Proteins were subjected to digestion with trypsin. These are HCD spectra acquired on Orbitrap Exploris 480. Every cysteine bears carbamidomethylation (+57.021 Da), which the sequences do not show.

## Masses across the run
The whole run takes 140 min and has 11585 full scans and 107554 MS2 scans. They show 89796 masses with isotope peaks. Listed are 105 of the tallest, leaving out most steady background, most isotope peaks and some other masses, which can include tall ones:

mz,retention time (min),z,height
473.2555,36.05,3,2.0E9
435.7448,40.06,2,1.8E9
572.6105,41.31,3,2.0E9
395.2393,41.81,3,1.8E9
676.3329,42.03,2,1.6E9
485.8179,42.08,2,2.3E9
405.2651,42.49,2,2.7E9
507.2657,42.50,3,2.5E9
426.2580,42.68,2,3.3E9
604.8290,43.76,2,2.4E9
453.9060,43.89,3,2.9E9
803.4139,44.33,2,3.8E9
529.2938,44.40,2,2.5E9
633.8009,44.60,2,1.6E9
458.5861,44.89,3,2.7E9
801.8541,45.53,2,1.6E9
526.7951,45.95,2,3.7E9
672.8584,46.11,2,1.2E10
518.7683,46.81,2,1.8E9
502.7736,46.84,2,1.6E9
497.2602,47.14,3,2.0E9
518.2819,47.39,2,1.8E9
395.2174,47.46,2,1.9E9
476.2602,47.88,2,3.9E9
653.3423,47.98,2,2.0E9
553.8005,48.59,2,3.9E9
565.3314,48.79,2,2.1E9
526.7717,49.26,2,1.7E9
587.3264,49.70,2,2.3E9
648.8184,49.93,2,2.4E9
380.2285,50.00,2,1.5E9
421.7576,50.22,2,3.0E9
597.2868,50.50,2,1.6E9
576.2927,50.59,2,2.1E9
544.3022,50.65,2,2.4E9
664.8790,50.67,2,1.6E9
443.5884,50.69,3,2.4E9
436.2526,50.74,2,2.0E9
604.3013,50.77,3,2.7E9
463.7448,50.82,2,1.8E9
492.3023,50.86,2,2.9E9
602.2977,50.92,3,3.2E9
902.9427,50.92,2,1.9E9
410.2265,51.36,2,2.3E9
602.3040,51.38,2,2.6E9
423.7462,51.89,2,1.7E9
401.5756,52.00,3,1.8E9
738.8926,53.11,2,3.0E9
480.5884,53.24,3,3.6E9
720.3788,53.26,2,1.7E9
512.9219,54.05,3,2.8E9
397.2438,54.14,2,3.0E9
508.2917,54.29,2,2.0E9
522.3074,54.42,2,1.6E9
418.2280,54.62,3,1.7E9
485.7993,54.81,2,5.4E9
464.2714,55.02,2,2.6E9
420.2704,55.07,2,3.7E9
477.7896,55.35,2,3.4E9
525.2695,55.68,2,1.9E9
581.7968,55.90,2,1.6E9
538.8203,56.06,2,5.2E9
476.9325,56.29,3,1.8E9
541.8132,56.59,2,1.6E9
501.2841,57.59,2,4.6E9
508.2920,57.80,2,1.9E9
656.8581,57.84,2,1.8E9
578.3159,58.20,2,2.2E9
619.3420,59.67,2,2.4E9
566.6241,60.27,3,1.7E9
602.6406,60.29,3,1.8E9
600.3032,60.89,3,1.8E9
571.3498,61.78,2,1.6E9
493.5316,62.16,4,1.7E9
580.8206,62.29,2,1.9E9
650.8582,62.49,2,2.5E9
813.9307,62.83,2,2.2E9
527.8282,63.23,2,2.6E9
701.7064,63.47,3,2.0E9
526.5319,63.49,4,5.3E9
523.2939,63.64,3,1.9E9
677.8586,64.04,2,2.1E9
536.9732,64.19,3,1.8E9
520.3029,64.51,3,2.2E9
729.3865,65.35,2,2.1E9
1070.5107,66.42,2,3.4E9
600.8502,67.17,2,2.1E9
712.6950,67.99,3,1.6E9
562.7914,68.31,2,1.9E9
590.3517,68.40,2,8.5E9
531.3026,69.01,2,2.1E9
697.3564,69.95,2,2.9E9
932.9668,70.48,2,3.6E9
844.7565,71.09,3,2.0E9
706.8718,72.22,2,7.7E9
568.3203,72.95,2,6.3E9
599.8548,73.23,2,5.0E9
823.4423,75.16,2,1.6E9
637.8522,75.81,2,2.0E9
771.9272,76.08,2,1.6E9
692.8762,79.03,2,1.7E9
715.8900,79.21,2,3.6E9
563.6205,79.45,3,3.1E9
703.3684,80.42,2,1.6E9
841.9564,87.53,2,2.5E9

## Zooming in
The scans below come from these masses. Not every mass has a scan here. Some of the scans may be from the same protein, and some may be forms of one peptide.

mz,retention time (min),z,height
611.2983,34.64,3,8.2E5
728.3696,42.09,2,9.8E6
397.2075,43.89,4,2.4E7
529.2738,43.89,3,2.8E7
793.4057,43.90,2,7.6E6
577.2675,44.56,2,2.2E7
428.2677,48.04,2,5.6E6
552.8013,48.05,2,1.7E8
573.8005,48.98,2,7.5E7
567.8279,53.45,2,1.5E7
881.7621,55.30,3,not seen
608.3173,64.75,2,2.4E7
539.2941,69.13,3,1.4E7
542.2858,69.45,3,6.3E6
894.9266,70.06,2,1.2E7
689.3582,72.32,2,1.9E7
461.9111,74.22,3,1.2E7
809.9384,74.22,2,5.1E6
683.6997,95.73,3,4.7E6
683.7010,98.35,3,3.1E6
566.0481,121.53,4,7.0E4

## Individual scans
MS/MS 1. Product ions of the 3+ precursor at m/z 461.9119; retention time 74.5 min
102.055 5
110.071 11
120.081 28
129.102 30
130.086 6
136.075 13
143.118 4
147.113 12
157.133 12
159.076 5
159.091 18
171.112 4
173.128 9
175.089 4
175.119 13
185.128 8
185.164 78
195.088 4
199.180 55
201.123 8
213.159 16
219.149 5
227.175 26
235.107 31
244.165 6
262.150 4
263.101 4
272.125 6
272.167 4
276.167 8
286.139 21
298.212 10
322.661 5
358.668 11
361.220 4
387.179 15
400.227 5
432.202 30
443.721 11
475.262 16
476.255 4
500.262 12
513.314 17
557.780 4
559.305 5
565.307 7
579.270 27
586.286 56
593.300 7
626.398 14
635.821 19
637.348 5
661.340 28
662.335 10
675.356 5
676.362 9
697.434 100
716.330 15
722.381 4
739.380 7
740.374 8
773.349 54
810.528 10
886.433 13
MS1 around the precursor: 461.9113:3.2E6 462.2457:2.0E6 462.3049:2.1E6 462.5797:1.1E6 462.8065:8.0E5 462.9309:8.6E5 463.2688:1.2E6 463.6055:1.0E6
Fragment ions: {"175.119": "y(1) +R", "432.202": "y(3) +PC", "579.270": "y(4) +F", "716.330": "y(5) +H", "358.668": "y(5)^2+", "773.349": "y(6) +G", "387.179": "y(6)^2+", "886.433": "y(7) +L", "443.721": "y(7)^2+", "500.262": "y(8)^2+ +L", "557.780": "y(9)^2+ +D", "586.286": "y(10)^2+ +G", "635.821": "y(11)^2+ +V", "213.159": "b(2) +LV", "185.164": "a(2)", "143.118": "LG-28 internal", "171.112": "LG internal", "195.088": "GH internal", "272.125": "VGD internal", "286.139": "GDL internal", "110.071": "imm H", "120.081": "imm F"}
Best match: LVGDLLGHFPCR
Confidence: firm, 99%
Source protein: 23S rRNA (Uridine(2479)-2'-O)-methyltransferase (aviRb, A0A6N2TXP5, Bacteroides intestinalis)
Probably mixed in: IIAILQPR, charge 2, m/z 462.30; its peaks: b(2) 227.175, b(3) 298.212, y(3) 400.227, y(4) 513.314, y(5) 626.398, y(6) 697.434

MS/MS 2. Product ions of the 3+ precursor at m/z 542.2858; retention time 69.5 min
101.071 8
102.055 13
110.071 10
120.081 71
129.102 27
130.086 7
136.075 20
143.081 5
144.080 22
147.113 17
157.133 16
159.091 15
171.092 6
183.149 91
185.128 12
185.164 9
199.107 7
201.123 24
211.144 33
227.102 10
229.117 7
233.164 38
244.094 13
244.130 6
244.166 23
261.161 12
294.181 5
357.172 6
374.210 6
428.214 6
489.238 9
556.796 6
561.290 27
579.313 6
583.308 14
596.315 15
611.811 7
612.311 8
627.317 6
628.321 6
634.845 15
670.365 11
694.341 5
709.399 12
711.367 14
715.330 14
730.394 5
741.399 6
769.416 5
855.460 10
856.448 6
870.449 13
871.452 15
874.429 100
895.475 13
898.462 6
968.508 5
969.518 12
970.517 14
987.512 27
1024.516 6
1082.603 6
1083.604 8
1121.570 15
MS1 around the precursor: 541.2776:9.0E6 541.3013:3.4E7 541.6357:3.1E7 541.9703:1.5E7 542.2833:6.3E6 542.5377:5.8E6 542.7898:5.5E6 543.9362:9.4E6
Fragment ions: {"147.113": "y(1) +K", "244.166": "y(2) +P", "596.315": "y(5) +SQH", "709.399": "y(6) +L", "895.475": "y(7) +W", "1024.516": "y(8) +E", "1121.570": "y(9) +P", "561.290": "y(9)^2+", "611.811": "y(10)^2+ +T", "261.161": "b(2) +FL", "129.102": "y(1)-18", "130.086": "y(1)-17", "730.394": "y(13)-18^2+", "233.164": "a(2)", "244.130": "AAT internal", "101.071": "imm Q", "102.055": "imm E", "110.071": "imm H", "120.081": "imm F", "159.091": "imm W", "612.311": "y(10)^2+ isotope"}
Best match: FLAATPEWLSQHPK
Confidence: firm, 99%
Source protein: 23S rRNA (Uridine(2479)-2'-O)-methyltransferase (aviRb, A0A6N2TXP5, Bacteroides intestinalis)

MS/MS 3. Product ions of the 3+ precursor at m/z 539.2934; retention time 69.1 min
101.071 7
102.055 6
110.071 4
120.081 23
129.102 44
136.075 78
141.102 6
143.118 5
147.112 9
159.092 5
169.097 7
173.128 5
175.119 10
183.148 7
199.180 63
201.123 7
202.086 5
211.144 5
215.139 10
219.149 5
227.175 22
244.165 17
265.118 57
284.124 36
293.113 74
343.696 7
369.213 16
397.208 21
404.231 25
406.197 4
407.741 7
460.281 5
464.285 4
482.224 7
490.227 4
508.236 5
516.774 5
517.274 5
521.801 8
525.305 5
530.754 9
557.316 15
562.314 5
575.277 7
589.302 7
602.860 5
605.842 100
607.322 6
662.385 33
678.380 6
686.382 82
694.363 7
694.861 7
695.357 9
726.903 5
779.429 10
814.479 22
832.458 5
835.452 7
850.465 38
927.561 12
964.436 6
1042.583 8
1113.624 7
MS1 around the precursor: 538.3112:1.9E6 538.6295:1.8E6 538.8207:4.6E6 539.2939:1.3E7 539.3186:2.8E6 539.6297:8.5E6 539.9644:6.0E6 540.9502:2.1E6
Fragment ions: {"175.119": "y(1) +R", "686.382": "y(6)", "343.696": "y(6)^2+", "814.479": "y(7) +K", "407.741": "y(7)^2+", "927.561": "y(8) +I", "464.285": "y(8)^2+", "1042.583": "y(9) +D", "521.801": "y(9)^2+", "1113.624": "y(10) +A", "557.316": "y(10)^2+", "605.842": "y(11)^2+ +P", "404.231": "y(11)^3+", "662.385": "y(12)^2+ +L", "726.903": "y(13)^2+ +E", "293.113": "b(2) +YE", "406.197": "b(3) +L", "265.118": "a(2)", "141.102": "PA-28 internal", "169.097": "PA internal", "183.148": "LP-28 internal", "211.144": "LP internal", "215.139": "LT internal", "284.124": "PAD internal", "397.208": "LPAD internal", "525.305": "PADIK internal", "102.055": "imm E", "136.075": "imm Y"}
Best match: YELPADIKPEALTR
Confidence: firm, 99%
Source protein: DUF4784 domain-containing protein (BILFYP9_01588, A0A6N2TIK0, Bacteroides intestinalis)

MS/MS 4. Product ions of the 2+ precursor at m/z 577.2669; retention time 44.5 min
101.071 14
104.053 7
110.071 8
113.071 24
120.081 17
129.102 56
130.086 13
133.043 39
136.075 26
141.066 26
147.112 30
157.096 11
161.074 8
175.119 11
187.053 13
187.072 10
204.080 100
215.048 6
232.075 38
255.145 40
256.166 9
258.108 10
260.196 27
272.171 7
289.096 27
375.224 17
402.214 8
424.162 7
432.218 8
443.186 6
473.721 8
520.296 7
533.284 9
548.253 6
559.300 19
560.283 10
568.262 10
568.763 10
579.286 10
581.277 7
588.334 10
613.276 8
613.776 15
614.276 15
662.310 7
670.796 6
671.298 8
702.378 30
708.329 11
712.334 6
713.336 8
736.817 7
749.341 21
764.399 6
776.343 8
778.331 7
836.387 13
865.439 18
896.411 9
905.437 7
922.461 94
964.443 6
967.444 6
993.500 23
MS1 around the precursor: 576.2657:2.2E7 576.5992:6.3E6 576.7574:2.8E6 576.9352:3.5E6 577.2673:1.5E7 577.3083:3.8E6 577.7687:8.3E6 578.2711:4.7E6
Fragment ions: {"147.112": "y(1) +K", "260.196": "y(2) +L", "375.224": "y(3) +D", "588.334": "y(5) +NV", "702.378": "y(6) +N", "865.439": "y(7) +Y", "922.461": "y(8) +G", "993.500": "y(9) +A", "232.075": "b(2) +CA", "289.096": "b(3) +G", "129.102": "y(1)-18", "130.086": "y(1)-17", "905.437": "y(8)-17", "133.043": "a(1)", "204.080": "a(2)", "568.262": "prec-18^2+", "443.186": "NNVD internal", "136.075": "imm Y", "568.763": "prec-18^2+ isotope"}
Best match: CAGYNNVDLK
Confidence: firm, 99%
Source protein: 2-hydroxyacid dehydrogenase (EAJ06_05195, A0A4Q5HIW0, Bacteroides intestinalis)
Probably mixed in: GMQQEFGEAR, charge 2, m/z 576.76; its peaks: y(1) 175.119, y(4) 432.218, y(5) 579.286, y(6) 708.329, y(7) 836.387, y(8) 964.443

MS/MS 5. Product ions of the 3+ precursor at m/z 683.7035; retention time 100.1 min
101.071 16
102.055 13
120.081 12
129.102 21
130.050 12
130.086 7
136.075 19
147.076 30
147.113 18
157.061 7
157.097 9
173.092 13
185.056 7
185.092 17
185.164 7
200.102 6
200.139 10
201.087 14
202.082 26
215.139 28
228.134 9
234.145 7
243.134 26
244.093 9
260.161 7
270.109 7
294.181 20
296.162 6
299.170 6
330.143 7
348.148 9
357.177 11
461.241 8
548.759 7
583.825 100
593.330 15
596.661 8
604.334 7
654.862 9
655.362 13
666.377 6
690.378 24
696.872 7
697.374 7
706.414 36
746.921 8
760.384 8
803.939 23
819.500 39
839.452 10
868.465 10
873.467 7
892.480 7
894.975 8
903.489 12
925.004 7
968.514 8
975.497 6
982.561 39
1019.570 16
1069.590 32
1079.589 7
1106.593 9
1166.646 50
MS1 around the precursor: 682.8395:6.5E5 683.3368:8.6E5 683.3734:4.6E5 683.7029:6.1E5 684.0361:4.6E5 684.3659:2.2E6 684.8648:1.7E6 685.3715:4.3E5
Fragment ions: {"147.113": "y(1) +K", "294.181": "y(2) +F", "892.480": "y(7)", "604.334": "y(10)^2+ +TTL", "654.862": "y(11)^2+ +T", "690.378": "y(12)^2+ +A", "746.921": "y(13)^2+ +I", "803.939": "y(14)^2+ +N", "868.465": "y(15)^2+ +E", "925.004": "y(16)^2+ +L", "201.087": "b(2) +EA", "129.102": "y(1)-18", "130.086": "y(1)-17", "296.162": "b(3)-18", "102.055": "a(1)", "173.092": "a(2)", "299.170": "NIA internal", "357.177": "LEN internal", "101.071": "imm Q", "120.081": "imm F", "655.362": "y(11)^2+ isotope"}
Best match: EALENIATTTLQNIKDFK
Confidence: firm, 99%
Source protein: 2-hydroxyacid dehydrogenase (EAJ06_05195, A0A4Q5HIW0, Bacteroides intestinalis)
Probably mixed in: SNPSYIIADIFK, charge 2, m/z 684.37; its peaks: b(2) 202.082, y(5) 593.330, y(6) 706.414, y(7) 819.500, y(8) 982.561, y(9) 1069.590, y(10) 1166.646

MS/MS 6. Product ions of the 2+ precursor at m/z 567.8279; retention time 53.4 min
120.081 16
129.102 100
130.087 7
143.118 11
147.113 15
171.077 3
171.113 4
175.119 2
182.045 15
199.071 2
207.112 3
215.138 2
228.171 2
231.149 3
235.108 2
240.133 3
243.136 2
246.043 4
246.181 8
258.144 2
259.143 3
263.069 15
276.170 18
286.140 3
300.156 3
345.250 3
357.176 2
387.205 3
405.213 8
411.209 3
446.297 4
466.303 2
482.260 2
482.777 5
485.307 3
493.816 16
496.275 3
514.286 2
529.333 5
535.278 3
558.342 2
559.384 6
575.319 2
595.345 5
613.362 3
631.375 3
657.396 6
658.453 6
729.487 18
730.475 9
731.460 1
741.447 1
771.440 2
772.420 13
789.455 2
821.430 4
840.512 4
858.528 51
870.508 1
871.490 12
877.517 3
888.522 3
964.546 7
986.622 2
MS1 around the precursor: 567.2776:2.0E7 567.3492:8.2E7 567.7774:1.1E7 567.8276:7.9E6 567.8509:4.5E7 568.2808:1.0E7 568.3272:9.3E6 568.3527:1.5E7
Fragment ions: {"147.113": "y(1) +K", "631.375": "y(5)", "877.517": "y(7) +FV", "964.546": "y(8) +S", "482.777": "y(8)^2+", "171.113": "b(2) +GI", "258.144": "b(3) +S", "405.213": "b(4) +F", "129.102": "y(1)-18", "130.087": "y(1)-17", "485.307": "y(4)-17", "613.362": "y(5)-18", "240.133": "b(3)-18", "387.205": "b(4)-18", "143.118": "a(2)", "120.081": "imm F"}
Best match: GISFVELNKK
Confidence: firm, 99%
Source protein: PhoH-like protein (DW712_10530, A0A414LB42, Bacteroides intestinalis)
Probably mixed in: FKEAVLTVVK, charge 2, m/z 567.35; its peaks: y(2) 246.181, b(2) 276.170, y(3) 345.250, y(4) 446.297, y(5) 559.384, b(5) 575.319, y(6) 658.453, y(7) 729.487, b(7) 789.455, y(8) 858.528, b(8) 888.522, y(9) 986.622

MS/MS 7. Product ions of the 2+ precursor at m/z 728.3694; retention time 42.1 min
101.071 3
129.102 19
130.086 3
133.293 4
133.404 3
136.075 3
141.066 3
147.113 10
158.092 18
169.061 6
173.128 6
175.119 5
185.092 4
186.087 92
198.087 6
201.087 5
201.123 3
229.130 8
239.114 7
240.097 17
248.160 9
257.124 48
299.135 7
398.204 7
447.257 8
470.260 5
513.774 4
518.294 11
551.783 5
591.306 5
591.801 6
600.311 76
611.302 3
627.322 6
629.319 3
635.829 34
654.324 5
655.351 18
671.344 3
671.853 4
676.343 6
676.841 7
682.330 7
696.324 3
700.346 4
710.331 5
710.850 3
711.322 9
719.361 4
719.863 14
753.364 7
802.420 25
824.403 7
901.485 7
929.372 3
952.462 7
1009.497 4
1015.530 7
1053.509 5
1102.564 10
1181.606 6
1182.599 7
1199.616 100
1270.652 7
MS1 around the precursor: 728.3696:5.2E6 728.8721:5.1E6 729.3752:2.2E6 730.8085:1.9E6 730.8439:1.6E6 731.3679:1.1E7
Fragment ions: {"147.113": "y(1) +K", "248.160": "y(2) +T", "447.257": "y(4) +AQ", "518.294": "y(5) +A", "655.351": "y(6) +H", "802.420": "y(7) +F", "901.485": "y(8) +V", "1015.530": "y(9) +N", "1102.564": "y(10) +S", "551.783": "y(10)^2+", "1199.616": "y(11) +P", "600.311": "y(11)^2+", "1270.652": "y(12) +A", "635.829": "y(12)^2+", "671.344": "y(13)^2+ +A", "186.087": "b(2) +NA", "257.124": "b(3) +A", "654.324": "b(7)", "129.102": "y(1)-18", "130.086": "y(1)-17", "1181.606": "y(11)-18", "1182.599": "y(11)-17", "591.306": "y(11)-18^2+", "591.801": "y(11)-17^2+", "627.322": "y(12)-17^2+", "169.061": "b(2)-17", "239.114": "b(3)-18", "240.097": "b(3)-17", "158.092": "a(2)", "229.130": "a(3)", "719.361": "prec-18^2+", "719.863": "prec-17^2+", "185.092": "PS internal", "299.135": "PSN internal", "398.204": "PSNV internal", "682.330": "PSNVFH internal", "101.071": "imm Q"}
Best match: NAAPSNVFHAAQTK
Confidence: firm, 99%
Source protein: TonB-dependent receptor (DWX27_08385, A0A415N8Q5, Bacteroides intestinalis)

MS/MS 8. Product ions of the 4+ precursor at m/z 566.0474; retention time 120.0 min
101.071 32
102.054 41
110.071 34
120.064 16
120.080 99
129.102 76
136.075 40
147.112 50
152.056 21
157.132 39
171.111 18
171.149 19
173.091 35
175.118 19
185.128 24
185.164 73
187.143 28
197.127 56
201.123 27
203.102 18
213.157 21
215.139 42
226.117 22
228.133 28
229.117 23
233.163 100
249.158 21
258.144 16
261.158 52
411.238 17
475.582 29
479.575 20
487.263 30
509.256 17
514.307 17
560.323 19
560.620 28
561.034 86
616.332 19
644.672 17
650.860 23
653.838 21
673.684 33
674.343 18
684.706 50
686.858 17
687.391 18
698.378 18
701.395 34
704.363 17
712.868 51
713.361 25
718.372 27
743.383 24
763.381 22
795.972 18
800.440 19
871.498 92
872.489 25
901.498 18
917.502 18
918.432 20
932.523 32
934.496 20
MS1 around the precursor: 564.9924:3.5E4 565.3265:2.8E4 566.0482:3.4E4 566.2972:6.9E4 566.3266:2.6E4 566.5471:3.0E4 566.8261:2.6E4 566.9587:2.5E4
Fragment ions: none
Best match: unassigned

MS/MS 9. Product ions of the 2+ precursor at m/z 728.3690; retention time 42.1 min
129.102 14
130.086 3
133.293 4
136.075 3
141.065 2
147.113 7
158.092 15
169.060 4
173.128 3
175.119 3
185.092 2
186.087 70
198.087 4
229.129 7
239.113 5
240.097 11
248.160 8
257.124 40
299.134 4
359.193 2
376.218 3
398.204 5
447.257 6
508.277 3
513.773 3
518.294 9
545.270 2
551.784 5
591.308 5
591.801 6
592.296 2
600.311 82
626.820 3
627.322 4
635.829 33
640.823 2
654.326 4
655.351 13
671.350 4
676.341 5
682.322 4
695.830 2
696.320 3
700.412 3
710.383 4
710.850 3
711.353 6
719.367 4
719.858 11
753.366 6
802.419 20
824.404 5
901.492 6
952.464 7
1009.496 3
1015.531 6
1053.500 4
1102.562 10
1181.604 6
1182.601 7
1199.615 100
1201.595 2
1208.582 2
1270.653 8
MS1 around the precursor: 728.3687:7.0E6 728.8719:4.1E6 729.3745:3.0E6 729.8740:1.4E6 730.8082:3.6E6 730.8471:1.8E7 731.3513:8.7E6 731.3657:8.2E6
The same precursor as scan 7 and at about the same time. The peaks in common include scan 7's y(9), y(10), y(10)^2+, y(11), y(11)^2+, y(12), y(12)^2+ and y(13)^2+.
Fragment ions: {"147.113": "y(1) +K", "248.160": "y(2) +T", "376.218": "y(3) +Q", "447.257": "y(4) +A", "518.294": "y(5) +A", "655.351": "y(6) +H", "802.419": "y(7) +F", "901.492": "y(8) +V", "1015.531": "y(9) +N", "1102.562": "y(10) +S", "551.784": "y(10)^2+", "1199.615": "y(11) +P", "600.311": "y(11)^2+", "1270.653": "y(12) +A", "635.829": "y(12)^2+", "671.350": "y(13)^2+ +A", "186.087": "b(2) +NA", "257.124": "b(3) +A", "654.326": "b(7)", "1208.582": "b(12)", "129.102": "y(1)-18", "130.086": "y(1)-17", "359.193": "y(3)-17", "1181.604": "y(11)-18", "1182.601": "y(11)-17", "591.308": "y(11)-18^2+", "591.801": "y(11)-17^2+", "626.820": "y(12)-18^2+", "627.322": "y(12)-17^2+", "169.060": "b(2)-17", "239.113": "b(3)-18", "240.097": "b(3)-17", "158.092": "a(2)", "229.129": "a(3)", "719.367": "prec-18^2+", "719.858": "prec-17^2+", "185.092": "PS internal", "299.134": "PSN internal", "398.204": "PSNV internal", "545.270": "PSNVF internal"}
Best match: NAAPSNVFHAAQTK
Confidence: firm, 99%
Source protein: TonB-dependent receptor (DWX27_08385, A0A415N8Q5, Bacteroides intestinalis)

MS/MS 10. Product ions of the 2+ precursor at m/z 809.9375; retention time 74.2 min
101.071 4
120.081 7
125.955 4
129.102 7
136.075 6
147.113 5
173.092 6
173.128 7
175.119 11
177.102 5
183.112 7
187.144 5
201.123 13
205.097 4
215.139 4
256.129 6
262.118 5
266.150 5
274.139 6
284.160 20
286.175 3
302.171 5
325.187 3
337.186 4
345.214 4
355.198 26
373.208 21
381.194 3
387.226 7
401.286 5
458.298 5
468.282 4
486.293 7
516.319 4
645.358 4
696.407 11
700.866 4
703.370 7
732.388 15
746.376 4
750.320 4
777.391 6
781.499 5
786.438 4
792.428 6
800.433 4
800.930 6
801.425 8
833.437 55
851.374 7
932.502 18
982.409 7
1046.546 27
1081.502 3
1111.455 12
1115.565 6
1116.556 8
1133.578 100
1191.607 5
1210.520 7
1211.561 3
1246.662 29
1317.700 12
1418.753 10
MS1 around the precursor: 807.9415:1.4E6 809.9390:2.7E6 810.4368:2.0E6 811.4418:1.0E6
Fragment ions: {"175.119": "y(1) +R", "401.286": "y(3) +LL", "516.319": "y(4) +D", "645.358": "y(5) +E", "732.388": "y(6) +S", "833.437": "y(7) +T", "932.502": "y(8) +V", "1046.546": "y(9) +N", "1133.578": "y(10) +S", "1246.662": "y(11) +I", "1317.700": "y(12) +A", "1418.753": "y(13) +T", "201.123": "b(2) +VT", "302.171": "b(3) +T", "373.208": "b(4) +A", "486.293": "b(5) +I", "786.438": "b(8) +SNV", "1115.565": "y(10)-18", "1116.556": "y(10)-17", "700.866": "y(13)-18^2+", "183.112": "b(2)-18", "284.160": "b(3)-18", "355.198": "b(4)-18", "468.282": "b(5)-18", "173.128": "a(2)", "345.214": "a(4)", "458.298": "a(5)", "800.930": "prec-18^2+", "801.425": "prec-17^2+", "173.092": "TA internal", "256.129": "TTA-18 internal", "274.139": "TTA internal", "286.175": "TAI internal", "387.226": "TTAI internal"}
Best match: VTTAISNVTSEDLLR
Confidence: firm, 99%
Source protein: TonB-dependent receptor (DWZ95_01205, A0A415NG43, Bacteroides intestinalis)

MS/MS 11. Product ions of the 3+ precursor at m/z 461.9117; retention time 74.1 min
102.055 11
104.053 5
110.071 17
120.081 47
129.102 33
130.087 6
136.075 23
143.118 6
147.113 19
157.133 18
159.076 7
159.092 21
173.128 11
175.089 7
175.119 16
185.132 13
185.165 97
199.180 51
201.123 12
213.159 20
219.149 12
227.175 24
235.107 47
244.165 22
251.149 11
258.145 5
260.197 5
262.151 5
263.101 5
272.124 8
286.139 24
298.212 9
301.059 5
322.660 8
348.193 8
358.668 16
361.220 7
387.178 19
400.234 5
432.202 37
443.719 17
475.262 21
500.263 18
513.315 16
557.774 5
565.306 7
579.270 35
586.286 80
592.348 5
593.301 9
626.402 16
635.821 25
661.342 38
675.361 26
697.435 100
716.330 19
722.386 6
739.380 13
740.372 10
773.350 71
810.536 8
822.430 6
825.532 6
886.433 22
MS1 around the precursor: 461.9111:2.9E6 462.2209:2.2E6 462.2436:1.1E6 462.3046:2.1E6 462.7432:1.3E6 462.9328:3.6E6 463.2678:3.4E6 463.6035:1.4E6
The same precursor as scan 1 and at about the same time. The peaks in common include that scan's y(6), y(6)^2+, y(7), y(7)^2+, y(8)^2+, y(9)^2+, y(10)^2+ and y(11)^2+.
Fragment ions: {"175.119": "y(1) +R", "432.202": "y(3) +PC", "579.270": "y(4) +F", "716.330": "y(5) +H", "358.668": "y(5)^2+", "773.350": "y(6) +G", "387.178": "y(6)^2+", "886.433": "y(7) +L", "443.719": "y(7)^2+", "500.263": "y(8)^2+ +L", "557.774": "y(9)^2+ +D", "586.286": "y(10)^2+ +G", "635.821": "y(11)^2+ +V", "213.159": "b(2) +LV", "185.165": "a(2)", "272.124": "VGD internal", "286.139": "GDL internal", "110.071": "imm H", "120.081": "imm F"}
Best match: LVGDLLGHFPCR
Confidence: firm, 99%
Source protein: 23S rRNA (Uridine(2479)-2'-O)-methyltransferase (aviRb, A0A6N2TXP5, Bacteroides intestinalis)
Probably mixed in: IIAILQPR, charge 2, m/z 462.30; its peaks: b(2) 227.175, b(3) 298.212, y(4) 513.315, y(5) 626.402, y(6) 697.435

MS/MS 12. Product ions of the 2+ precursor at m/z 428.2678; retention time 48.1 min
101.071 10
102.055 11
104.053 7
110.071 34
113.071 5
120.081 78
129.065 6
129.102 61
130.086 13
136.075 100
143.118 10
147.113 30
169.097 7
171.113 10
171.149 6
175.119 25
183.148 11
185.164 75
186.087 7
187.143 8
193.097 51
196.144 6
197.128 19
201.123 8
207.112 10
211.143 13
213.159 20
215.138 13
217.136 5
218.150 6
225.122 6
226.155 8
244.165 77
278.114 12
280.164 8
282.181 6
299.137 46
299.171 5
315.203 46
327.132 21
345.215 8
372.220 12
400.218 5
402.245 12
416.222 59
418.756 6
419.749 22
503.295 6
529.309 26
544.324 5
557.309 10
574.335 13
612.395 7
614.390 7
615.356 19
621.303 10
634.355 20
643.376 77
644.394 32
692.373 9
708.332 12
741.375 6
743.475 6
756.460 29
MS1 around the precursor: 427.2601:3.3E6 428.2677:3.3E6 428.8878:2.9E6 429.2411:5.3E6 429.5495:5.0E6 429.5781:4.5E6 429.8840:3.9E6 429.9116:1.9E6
Fragment ions: {"147.113": "y(1) +K", "244.165": "y(2) +P", "345.215": "y(3) +T", "643.376": "y(6) +GQL", "756.460": "y(7) +L", "213.159": "b(2) +VL", "129.102": "y(1)-18", "130.086": "y(1)-17", "226.155": "y(2)-18", "185.164": "a(2)", "299.171": "LGQ internal", "400.218": "GQLT internal", "101.071": "imm Q"}
Best match: VLGQLTPK
Confidence: firm, 98%
Source protein: TonB-dependent receptor (DWX27_08385, A0A415N8Q5, Bacteroides intestinalis)

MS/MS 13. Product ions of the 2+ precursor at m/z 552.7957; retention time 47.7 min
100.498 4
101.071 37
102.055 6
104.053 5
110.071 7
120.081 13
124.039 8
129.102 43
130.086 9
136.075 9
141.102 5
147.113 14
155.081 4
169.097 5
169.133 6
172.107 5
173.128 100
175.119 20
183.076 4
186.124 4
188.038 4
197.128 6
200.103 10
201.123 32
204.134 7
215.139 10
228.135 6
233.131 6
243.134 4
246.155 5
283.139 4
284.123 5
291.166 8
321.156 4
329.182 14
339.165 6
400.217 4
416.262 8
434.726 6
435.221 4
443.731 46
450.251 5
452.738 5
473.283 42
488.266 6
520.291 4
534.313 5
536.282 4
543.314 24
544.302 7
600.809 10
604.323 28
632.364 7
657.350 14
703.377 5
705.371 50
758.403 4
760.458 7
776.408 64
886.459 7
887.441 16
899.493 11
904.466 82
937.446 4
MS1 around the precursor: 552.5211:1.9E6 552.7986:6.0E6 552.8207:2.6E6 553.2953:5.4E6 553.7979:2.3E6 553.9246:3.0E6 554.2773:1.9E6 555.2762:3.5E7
Fragment ions: {"175.119": "y(1) +R", "246.155": "y(2) +A", "416.262": "y(4) +GI", "473.283": "y(5) +G", "604.323": "y(6) +M", "705.371": "y(7) +T", "776.408": "y(8) +A", "904.466": "y(9) +Q", "452.738": "y(9)^2+", "201.123": "b(2) +TV", "329.182": "b(3) +Q", "400.217": "b(4) +A", "758.403": "y(8)-18", "886.459": "y(9)-18", "887.441": "y(9)-17", "443.731": "y(9)-18^2+", "173.128": "a(2)", "172.107": "QA-28 internal", "200.103": "QA internal", "228.135": "VQ internal", "101.071": "imm Q", "104.053": "imm M"}
Best match: TVQATMGGIAR
Confidence: firm, 99%
Source protein: 23S rRNA (Uridine(2479)-2'-O)-methyltransferase (aviRb, A0A6N2TXP5, Bacteroides intestinalis)

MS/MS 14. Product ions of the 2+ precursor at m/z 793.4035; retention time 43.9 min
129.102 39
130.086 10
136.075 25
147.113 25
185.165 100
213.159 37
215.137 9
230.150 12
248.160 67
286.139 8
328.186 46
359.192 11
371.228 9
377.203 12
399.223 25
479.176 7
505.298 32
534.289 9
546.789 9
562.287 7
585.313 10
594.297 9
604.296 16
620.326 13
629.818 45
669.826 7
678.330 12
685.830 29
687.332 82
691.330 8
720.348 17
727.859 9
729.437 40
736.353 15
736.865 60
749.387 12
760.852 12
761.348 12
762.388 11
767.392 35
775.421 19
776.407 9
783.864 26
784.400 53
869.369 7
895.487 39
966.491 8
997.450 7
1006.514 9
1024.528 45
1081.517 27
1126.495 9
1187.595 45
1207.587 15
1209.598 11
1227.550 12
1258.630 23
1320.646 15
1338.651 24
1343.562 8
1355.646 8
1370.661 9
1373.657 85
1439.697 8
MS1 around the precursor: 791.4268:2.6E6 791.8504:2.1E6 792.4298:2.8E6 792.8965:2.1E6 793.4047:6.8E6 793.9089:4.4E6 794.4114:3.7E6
Fragment ions: {"147.113": "y(1) +K", "248.160": "y(2) +T", "377.203": "y(3) +E", "505.298": "y(4) +K", "620.326": "y(5) +D", "767.392": "y(6) +F", "895.487": "y(7) +K", "1024.528": "y(8) +E", "1187.595": "y(9) +Y", "594.297": "y(9)^2+", "1258.630": "y(10) +A", "629.818": "y(10)^2+", "1373.657": "y(11) +D", "687.332": "y(11)^2+", "736.865": "y(12)^2+ +V", "213.159": "b(2) +IV", "328.186": "b(3) +D", "399.223": "b(4) +A", "562.287": "b(5) +Y", "691.330": "b(6) +E", "966.491": "b(8) +KF", "1081.517": "b(9) +D", "1338.651": "b(11) +KE", "669.826": "b(11)^2+", "1439.697": "b(12) +T", "720.348": "b(12)^2+", "129.102": "y(1)-18", "130.086": "y(1)-17", "230.150": "y(2)-18", "359.192": "y(3)-18", "749.387": "y(6)-18", "1006.514": "y(8)-18", "1355.646": "y(11)-18", "678.330": "y(11)-18^2+", "727.859": "y(12)-18^2+", "1320.646": "b(11)-18", "185.165": "a(2)", "371.228": "a(4)", "534.289": "a(5)", "784.400": "prec-18^2+", "286.139": "VDA internal", "479.176": "DAYE internal", "136.075": "imm Y"}
Best match: IVDAYEKFDKETK
Confidence: good, 90%
Source protein: PhoH-like protein (DW712_10530, A0A414LB42, Bacteroides intestinalis)

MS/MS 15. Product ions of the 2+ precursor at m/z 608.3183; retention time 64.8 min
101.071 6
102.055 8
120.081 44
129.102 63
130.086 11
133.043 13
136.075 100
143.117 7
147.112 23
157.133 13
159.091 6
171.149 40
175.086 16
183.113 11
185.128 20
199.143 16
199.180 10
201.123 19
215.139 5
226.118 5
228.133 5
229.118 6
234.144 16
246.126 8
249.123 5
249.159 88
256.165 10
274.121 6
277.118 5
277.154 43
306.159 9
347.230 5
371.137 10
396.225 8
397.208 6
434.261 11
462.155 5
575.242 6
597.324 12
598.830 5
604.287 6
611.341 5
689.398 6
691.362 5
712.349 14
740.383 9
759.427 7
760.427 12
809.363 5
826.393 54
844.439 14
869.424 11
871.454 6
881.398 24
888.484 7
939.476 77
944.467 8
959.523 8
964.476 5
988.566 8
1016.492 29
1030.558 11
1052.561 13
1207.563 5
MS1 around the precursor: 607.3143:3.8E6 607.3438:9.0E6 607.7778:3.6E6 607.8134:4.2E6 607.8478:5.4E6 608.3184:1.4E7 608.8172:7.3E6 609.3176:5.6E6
Fragment ions: {"147.112": "y(1) +K", "234.144": "y(2) +S", "347.230": "y(3) +I", "434.261": "y(4) +S", "597.324": "y(5) +Y", "712.349": "y(6) +D", "826.393": "y(7) +N", "939.476": "y(8) +I", "1052.561": "y(9) +L", "277.154": "b(2) +YL", "129.102": "y(1)-18", "130.086": "y(1)-17", "809.363": "y(7)-17", "964.476": "b(8)-18", "249.159": "a(2)", "183.113": "SI-18 internal", "201.123": "SI internal", "228.133": "IN internal", "136.075": "imm Y"}
Best match: YLINDYSISK
Confidence: firm, 99%
Source protein: 2-hydroxyacid dehydrogenase (EAJ06_05195, A0A4Q5HIW0, Bacteroides intestinalis)

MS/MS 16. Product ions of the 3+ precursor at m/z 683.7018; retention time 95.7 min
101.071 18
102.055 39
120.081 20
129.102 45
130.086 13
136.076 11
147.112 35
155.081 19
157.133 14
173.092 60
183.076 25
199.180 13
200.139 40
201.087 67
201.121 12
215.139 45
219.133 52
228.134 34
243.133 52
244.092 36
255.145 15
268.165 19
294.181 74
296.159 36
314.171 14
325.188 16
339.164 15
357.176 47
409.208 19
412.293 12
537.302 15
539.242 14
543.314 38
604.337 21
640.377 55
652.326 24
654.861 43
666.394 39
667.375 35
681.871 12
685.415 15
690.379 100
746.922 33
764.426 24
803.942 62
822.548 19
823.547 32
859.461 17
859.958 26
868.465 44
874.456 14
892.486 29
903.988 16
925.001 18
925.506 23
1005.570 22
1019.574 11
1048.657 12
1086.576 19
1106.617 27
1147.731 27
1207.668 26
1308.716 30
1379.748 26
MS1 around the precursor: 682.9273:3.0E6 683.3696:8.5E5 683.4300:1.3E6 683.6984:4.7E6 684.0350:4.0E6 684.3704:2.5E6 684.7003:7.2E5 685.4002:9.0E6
The same precursor as scan 5, but 4 min earlier. Shared peaks include scan 5's y(7), y(10)^2+, y(11)^2+, y(12)^2+, y(13)^2+, y(14)^2+, y(15)^2+ and y(16)^2+.
Fragment ions: {"147.112": "y(1) +K", "294.181": "y(2) +F", "409.208": "y(3) +D", "537.302": "y(4) +K", "764.426": "y(6) +NI", "892.486": "y(7) +Q", "1005.570": "y(8) +L", "1106.617": "y(9) +T", "1207.668": "y(10) +T", "604.337": "y(10)^2+", "1308.716": "y(11) +T", "654.861": "y(11)^2+", "1379.748": "y(12) +A", "690.379": "y(12)^2+", "746.922": "y(13)^2+ +I", "803.942": "y(14)^2+ +N", "868.465": "y(15)^2+ +E", "925.001": "y(16)^2+ +L", "201.087": "b(2) +EA", "314.171": "b(3) +L", "129.102": "y(1)-18", "130.086": "y(1)-17", "681.871": "y(12)-17^2+", "859.461": "y(15)-18^2+", "859.958": "y(15)-17^2+", "183.076": "b(2)-18", "296.159": "b(3)-18", "539.242": "b(5)-18", "652.326": "b(6)-18", "102.055": "a(1)", "173.092": "a(2)", "200.139": "NI-28 internal", "215.139": "TL internal", "228.134": "NI internal", "243.133": "LE internal", "244.092": "EN internal", "339.164": "LEN-18 internal", "357.176": "LEN internal", "101.071": "imm Q", "120.081": "imm F", "925.506": "y(16)^2+ isotope"}
Best match: EALENIATTTLQNIKDFK
Confidence: firm, 99%
Source protein: 2-hydroxyacid dehydrogenase (EAJ06_05195, A0A4Q5HIW0, Bacteroides intestinalis)

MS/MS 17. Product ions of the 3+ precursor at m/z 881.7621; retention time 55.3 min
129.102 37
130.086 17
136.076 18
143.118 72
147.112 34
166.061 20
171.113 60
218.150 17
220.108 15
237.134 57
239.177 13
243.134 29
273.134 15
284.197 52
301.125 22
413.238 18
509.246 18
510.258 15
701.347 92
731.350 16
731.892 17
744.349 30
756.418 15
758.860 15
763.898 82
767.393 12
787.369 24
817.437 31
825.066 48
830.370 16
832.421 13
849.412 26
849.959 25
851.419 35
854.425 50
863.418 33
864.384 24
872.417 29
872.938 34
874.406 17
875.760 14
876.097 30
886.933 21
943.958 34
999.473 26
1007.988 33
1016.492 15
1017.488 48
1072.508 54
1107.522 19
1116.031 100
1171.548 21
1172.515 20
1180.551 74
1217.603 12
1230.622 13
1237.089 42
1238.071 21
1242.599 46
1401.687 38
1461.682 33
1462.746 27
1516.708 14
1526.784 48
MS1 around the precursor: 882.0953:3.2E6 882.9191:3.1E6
Fragment ions: {"147.112": "y(1) +K", "218.150": "y(2) +A", "510.258": "y(4) +EY", "767.393": "y(6) +KE", "854.425": "y(7) +S", "1017.488": "y(8) +Y", "509.246": "y(8)^2+", "1217.603": "y(10) +SL", "1401.687": "y(12) +PS", "701.347": "y(12)^2+", "1516.708": "y(13) +D", "758.860": "y(13)^2+", "851.419": "y(15)^2+ +GK", "886.933": "y(16)^2+ +A", "943.958": "y(17)^2+ +N", "1007.988": "y(18)^2+ +Q", "1072.508": "y(19)^2+ +E", "1116.031": "y(20)^2+ +S", "1180.551": "y(21)^2+ +E", "787.369": "y(21)^3+", "1237.089": "y(22)^2+ +L", "825.066": "y(22)^3+", "171.113": "b(2) +GL", "284.197": "b(3) +L", "413.238": "b(4) +E", "999.473": "b(10)", "1242.599": "b(12) +KD", "129.102": "y(1)-18", "130.086": "y(1)-17", "1107.522": "y(20)-17^2+", "1171.548": "y(21)-18^2+", "143.118": "a(2)", "875.760": "prec-18^3+", "243.134": "LE internal", "136.076": "imm Y", "876.097": "prec-18^3+ isotope"}
Best match: GLLESEQNAGKDPSSLYSKEEYAK
Confidence: firm, 99%
Source protein: TonB-dependent receptor (DWZ95_01205, A0A415NG43, Bacteroides intestinalis)

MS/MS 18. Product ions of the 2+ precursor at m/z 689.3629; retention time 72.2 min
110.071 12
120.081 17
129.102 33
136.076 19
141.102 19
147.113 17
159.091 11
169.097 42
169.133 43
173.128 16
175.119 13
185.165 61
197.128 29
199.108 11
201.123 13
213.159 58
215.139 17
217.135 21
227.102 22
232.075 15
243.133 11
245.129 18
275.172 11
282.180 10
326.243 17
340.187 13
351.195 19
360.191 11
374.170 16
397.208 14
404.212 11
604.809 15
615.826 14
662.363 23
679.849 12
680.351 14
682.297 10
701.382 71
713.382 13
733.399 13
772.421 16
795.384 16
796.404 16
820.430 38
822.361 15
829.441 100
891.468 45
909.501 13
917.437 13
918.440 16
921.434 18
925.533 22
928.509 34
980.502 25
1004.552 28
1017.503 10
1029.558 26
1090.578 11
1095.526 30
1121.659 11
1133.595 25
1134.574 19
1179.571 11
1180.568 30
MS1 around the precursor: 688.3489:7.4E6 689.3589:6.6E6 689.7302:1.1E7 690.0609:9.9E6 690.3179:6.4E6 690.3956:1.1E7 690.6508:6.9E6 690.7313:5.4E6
Fragment ions: {"175.119": "y(1) +R", "662.363": "y(5)", "733.399": "y(6) +A", "820.430": "y(7) +S", "891.468": "y(8) +A", "1004.552": "y(9) +L", "1133.595": "y(10) +E", "615.826": "y(11)^2+ +P", "245.129": "b(2) +FP", "374.170": "b(3) +E", "217.135": "a(2)", "680.351": "prec-18^2+", "340.187": "PEL internal", "120.081": "imm F", "136.076": "imm Y"}
Best match: FPELASAPQYVR
Confidence: firm, 99%
Source protein: TonB-dependent receptor (DWZ95_01205, A0A415NG43, Bacteroides intestinalis)
Probably mixed in: VLLVDKEGAITVGAPTVEGAK, charge 3, m/z 689.73; its peaks: y(1) 147.113, b(2) 213.159, y(3) 275.172, b(3) 326.243, y(4) 404.212, y(7) 701.382, y(8) 772.421, y(9) 829.441, b(9) 925.533, y(10) 928.509, y(11) 1029.558

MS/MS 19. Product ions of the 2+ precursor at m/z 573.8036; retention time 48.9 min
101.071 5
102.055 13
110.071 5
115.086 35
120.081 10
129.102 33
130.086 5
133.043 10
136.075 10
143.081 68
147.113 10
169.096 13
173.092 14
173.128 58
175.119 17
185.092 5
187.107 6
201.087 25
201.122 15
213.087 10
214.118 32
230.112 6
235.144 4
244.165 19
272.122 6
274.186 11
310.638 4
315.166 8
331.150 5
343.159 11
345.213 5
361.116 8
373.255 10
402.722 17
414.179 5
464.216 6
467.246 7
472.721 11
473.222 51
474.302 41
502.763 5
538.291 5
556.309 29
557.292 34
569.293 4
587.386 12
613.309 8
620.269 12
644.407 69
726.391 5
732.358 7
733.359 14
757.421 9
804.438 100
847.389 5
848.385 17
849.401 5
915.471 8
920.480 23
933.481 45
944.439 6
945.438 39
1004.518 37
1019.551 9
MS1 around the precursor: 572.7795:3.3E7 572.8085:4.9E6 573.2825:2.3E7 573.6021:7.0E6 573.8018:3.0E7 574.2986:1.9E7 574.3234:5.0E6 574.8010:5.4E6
Fragment ions: {"175.119": "y(1) +R", "274.186": "y(2) +V", "373.255": "y(3) +V", "474.302": "y(4) +T", "587.386": "y(5) +I", "644.407": "y(6) +G", "804.438": "y(7) +C", "402.722": "y(7)^2+", "933.481": "y(8) +E", "467.246": "y(8)^2+", "1004.518": "y(9) +A", "502.763": "y(9)^2+", "143.081": "b(2) +AA", "214.118": "b(3) +A", "343.159": "b(4) +E", "915.471": "y(8)-18", "115.086": "a(2)", "315.166": "a(4)", "173.092": "AE-28 internal", "173.128": "TV-28 internal", "201.087": "AE internal", "201.122": "TV internal", "272.122": "AAE internal", "361.116": "AEC internal", "102.055": "imm E", "133.043": "imm C(cam)"}
Best match: AAAECGITVVR
Confidence: good, 90%
Source protein: 2-hydroxyacid dehydrogenase (EAJ06_05195, A0A4Q5HIW0, Bacteroides intestinalis)

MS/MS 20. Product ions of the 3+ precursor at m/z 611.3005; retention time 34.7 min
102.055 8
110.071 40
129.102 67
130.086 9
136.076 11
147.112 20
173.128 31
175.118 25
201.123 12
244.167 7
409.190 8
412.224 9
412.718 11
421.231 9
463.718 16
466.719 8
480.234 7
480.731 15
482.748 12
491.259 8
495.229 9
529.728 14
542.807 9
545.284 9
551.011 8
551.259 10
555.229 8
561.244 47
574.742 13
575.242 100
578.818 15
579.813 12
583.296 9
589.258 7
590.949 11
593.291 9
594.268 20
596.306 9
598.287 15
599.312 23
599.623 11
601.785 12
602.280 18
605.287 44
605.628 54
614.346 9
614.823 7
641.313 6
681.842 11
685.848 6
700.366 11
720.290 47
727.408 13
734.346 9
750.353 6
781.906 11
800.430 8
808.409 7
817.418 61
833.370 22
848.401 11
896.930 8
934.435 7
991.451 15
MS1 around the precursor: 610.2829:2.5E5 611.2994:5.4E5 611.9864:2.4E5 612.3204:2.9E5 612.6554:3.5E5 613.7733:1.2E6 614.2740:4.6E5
Fragment ions: {"175.118": "y(1) +R", "720.290": "y(6)", "833.370": "y(7) +I", "934.435": "y(8) +T", "991.451": "y(9) +G", "599.312": "b(5)", "727.408": "b(6) +K", "421.231": "b(7)^2+ +N", "412.224": "b(7)-18^2+", "412.718": "b(7)-17^2+", "491.259": "b(9)-18^2+", "605.287": "prec-18^3+", "605.628": "prec-17^3+"}
Best match: VRDLDKNGTIDSNNDR
Confidence: good, 90%
Source protein: TonB-dependent receptor (DWX27_08385, A0A415N8Q5, Bacteroides intestinalis)

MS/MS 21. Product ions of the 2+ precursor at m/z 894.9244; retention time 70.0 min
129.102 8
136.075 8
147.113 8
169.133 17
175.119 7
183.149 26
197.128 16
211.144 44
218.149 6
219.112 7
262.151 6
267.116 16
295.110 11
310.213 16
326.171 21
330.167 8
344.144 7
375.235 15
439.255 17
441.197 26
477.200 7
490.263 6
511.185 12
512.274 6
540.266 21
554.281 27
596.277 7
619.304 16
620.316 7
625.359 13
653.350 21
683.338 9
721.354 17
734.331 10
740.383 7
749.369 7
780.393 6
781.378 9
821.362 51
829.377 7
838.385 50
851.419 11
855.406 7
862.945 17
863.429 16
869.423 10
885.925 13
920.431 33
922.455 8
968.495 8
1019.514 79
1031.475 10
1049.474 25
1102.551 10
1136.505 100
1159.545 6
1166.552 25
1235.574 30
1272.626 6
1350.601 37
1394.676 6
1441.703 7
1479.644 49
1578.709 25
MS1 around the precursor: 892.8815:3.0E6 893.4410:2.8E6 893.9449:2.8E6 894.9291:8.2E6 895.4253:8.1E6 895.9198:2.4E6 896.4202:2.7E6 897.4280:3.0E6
Fragment ions: {"175.119": "y(1) +R", "262.151": "y(2) +S", "375.235": "y(3) +L", "490.263": "y(4) +D", "619.304": "y(5) +E", "734.331": "y(6) +D", "821.362": "y(7) +S", "920.431": "y(8) +V", "1049.474": "y(9) +E", "1136.505": "y(10) +S", "1235.574": "y(11) +V", "1350.601": "y(12) +D", "1479.644": "y(13) +E", "1578.709": "y(14) +V", "838.385": "y(15)^2+ +P", "211.144": "b(2) +LP", "310.213": "b(3) +V", "439.255": "b(4) +E", "554.281": "b(5) +D", "653.350": "b(6) +V", "740.383": "b(7) +S", "869.423": "b(8) +E", "968.495": "b(9) +V", "829.377": "y(15)-18^2+", "851.419": "b(8)-18", "183.149": "a(2)", "625.359": "a(6)", "885.925": "prec-18^2+", "169.133": "PV-28 internal", "197.128": "PV internal", "326.171": "PVE internal", "344.144": "VED internal", "441.197": "PVED internal", "540.266": "PVEDV internal"}
Best match: LPVEDVSEVSDEDLSR
Confidence: firm, 99%
Source protein: 23S rRNA (Uridine(2479)-2'-O)-methyltransferase (aviRb, A0A6N2TXP5, Bacteroides intestinalis)
Probably mixed in: YMTDIM[+15.9949]PAANETFAAK, charge 2, m/z 895.41; its peaks: y(1) 147.113, y(2) 218.149, b(2) 295.110, b(4) 511.185, y(7) 780.393, y(10) 1019.514, y(11) 1166.552

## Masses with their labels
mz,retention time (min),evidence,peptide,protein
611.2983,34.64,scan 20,VRDLDKNGTIDSNNDR,TonB-dependent receptor (A0A415N8Q5)
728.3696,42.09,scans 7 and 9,NAAPSNVFHAAQTK,TonB-dependent receptor (A0A415N8Q5)
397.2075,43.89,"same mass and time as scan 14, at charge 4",IVDAYEKFDKETK,PhoH-like protein (A0A414LB42)
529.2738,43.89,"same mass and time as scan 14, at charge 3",IVDAYEKFDKETK,PhoH-like protein (A0A414LB42)
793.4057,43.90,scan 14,IVDAYEKFDKETK,PhoH-like protein (A0A414LB42)
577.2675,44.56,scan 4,CAGYNNVDLK,2-hydroxyacid dehydrogenase (A0A4Q5HIW0)
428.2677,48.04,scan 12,VLGQLTPK,TonB-dependent receptor (A0A415N8Q5)
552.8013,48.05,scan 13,TVQATMGGIAR,aviRb
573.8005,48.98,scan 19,AAAECGITVVR,2-hydroxyacid dehydrogenase (A0A4Q5HIW0)
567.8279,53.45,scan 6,GISFVELNKK,PhoH-like protein (A0A414LB42)
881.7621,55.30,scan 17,GLLESEQNAGKDPSSLYSKEEYAK,TonB-dependent receptor (A0A415NG43)
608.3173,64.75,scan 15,YLINDYSISK,2-hydroxyacid dehydrogenase (A0A4Q5HIW0)
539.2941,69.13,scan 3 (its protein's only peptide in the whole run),YELPADIKPEALTR,DUF4784 domain-containing protein (A0A6N2TIK0) (rests on one peptide)
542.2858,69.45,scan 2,FLAATPEWLSQHPK,aviRb
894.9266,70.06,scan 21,LPVEDVSEVSDEDLSR,aviRb
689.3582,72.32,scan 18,FPELASAPQYVR,TonB-dependent receptor (A0A415NG43)
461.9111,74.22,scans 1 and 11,LVGDLLGHFPCR,aviRb
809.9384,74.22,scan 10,VTTAISNVTSEDLLR,TonB-dependent receptor (A0A415NG43)
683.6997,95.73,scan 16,EALENIATTTLQNIKDFK,2-hydroxyacid dehydrogenase (A0A4Q5HIW0)
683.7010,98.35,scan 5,EALENIATTTLQNIKDFK,2-hydroxyacid dehydrogenase (A0A4Q5HIW0)
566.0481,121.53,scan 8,unknown,-

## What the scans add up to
- Scans 1, 2, 11, 13 and 21: 4 peptides of 23S rRNA (Uridine(2479)-2'-O)-methyltransferase (aviRb, A0A6N2TXP5, Bacteroides intestinalis). These scans cover residues 33-74 and 146-156 of its 253 residues.
- Scans 4, 5, 15, 16 and 19: 4 peptides of 2-hydroxyacid dehydrogenase (EAJ06_05195, A0A4Q5HIW0, Bacteroides intestinalis). These scans cover residues 78-98, 216-225 and 305-322 of its 335 residues.
- Scans 6 and 14: 2 peptides of PhoH-like protein (DW712_10530, A0A414LB42, Bacteroides intestinalis). These scans cover residues 282-291 and 302-314 of its 325 residues.
- Scans 7, 9, 12 and 20: 3 peptides of TonB-dependent receptor (DWX27_08385, A0A415N8Q5, Bacteroides intestinalis). These scans cover residues 380-393, 819-834 and 836-843 of its 993 residues.
- Scans 10, 17 and 18: 3 peptides of TonB-dependent receptor (DWZ95_01205, A0A415NG43, Bacteroides intestinalis). These scans cover residues 136-150 and 279-314 of its 1063 residues.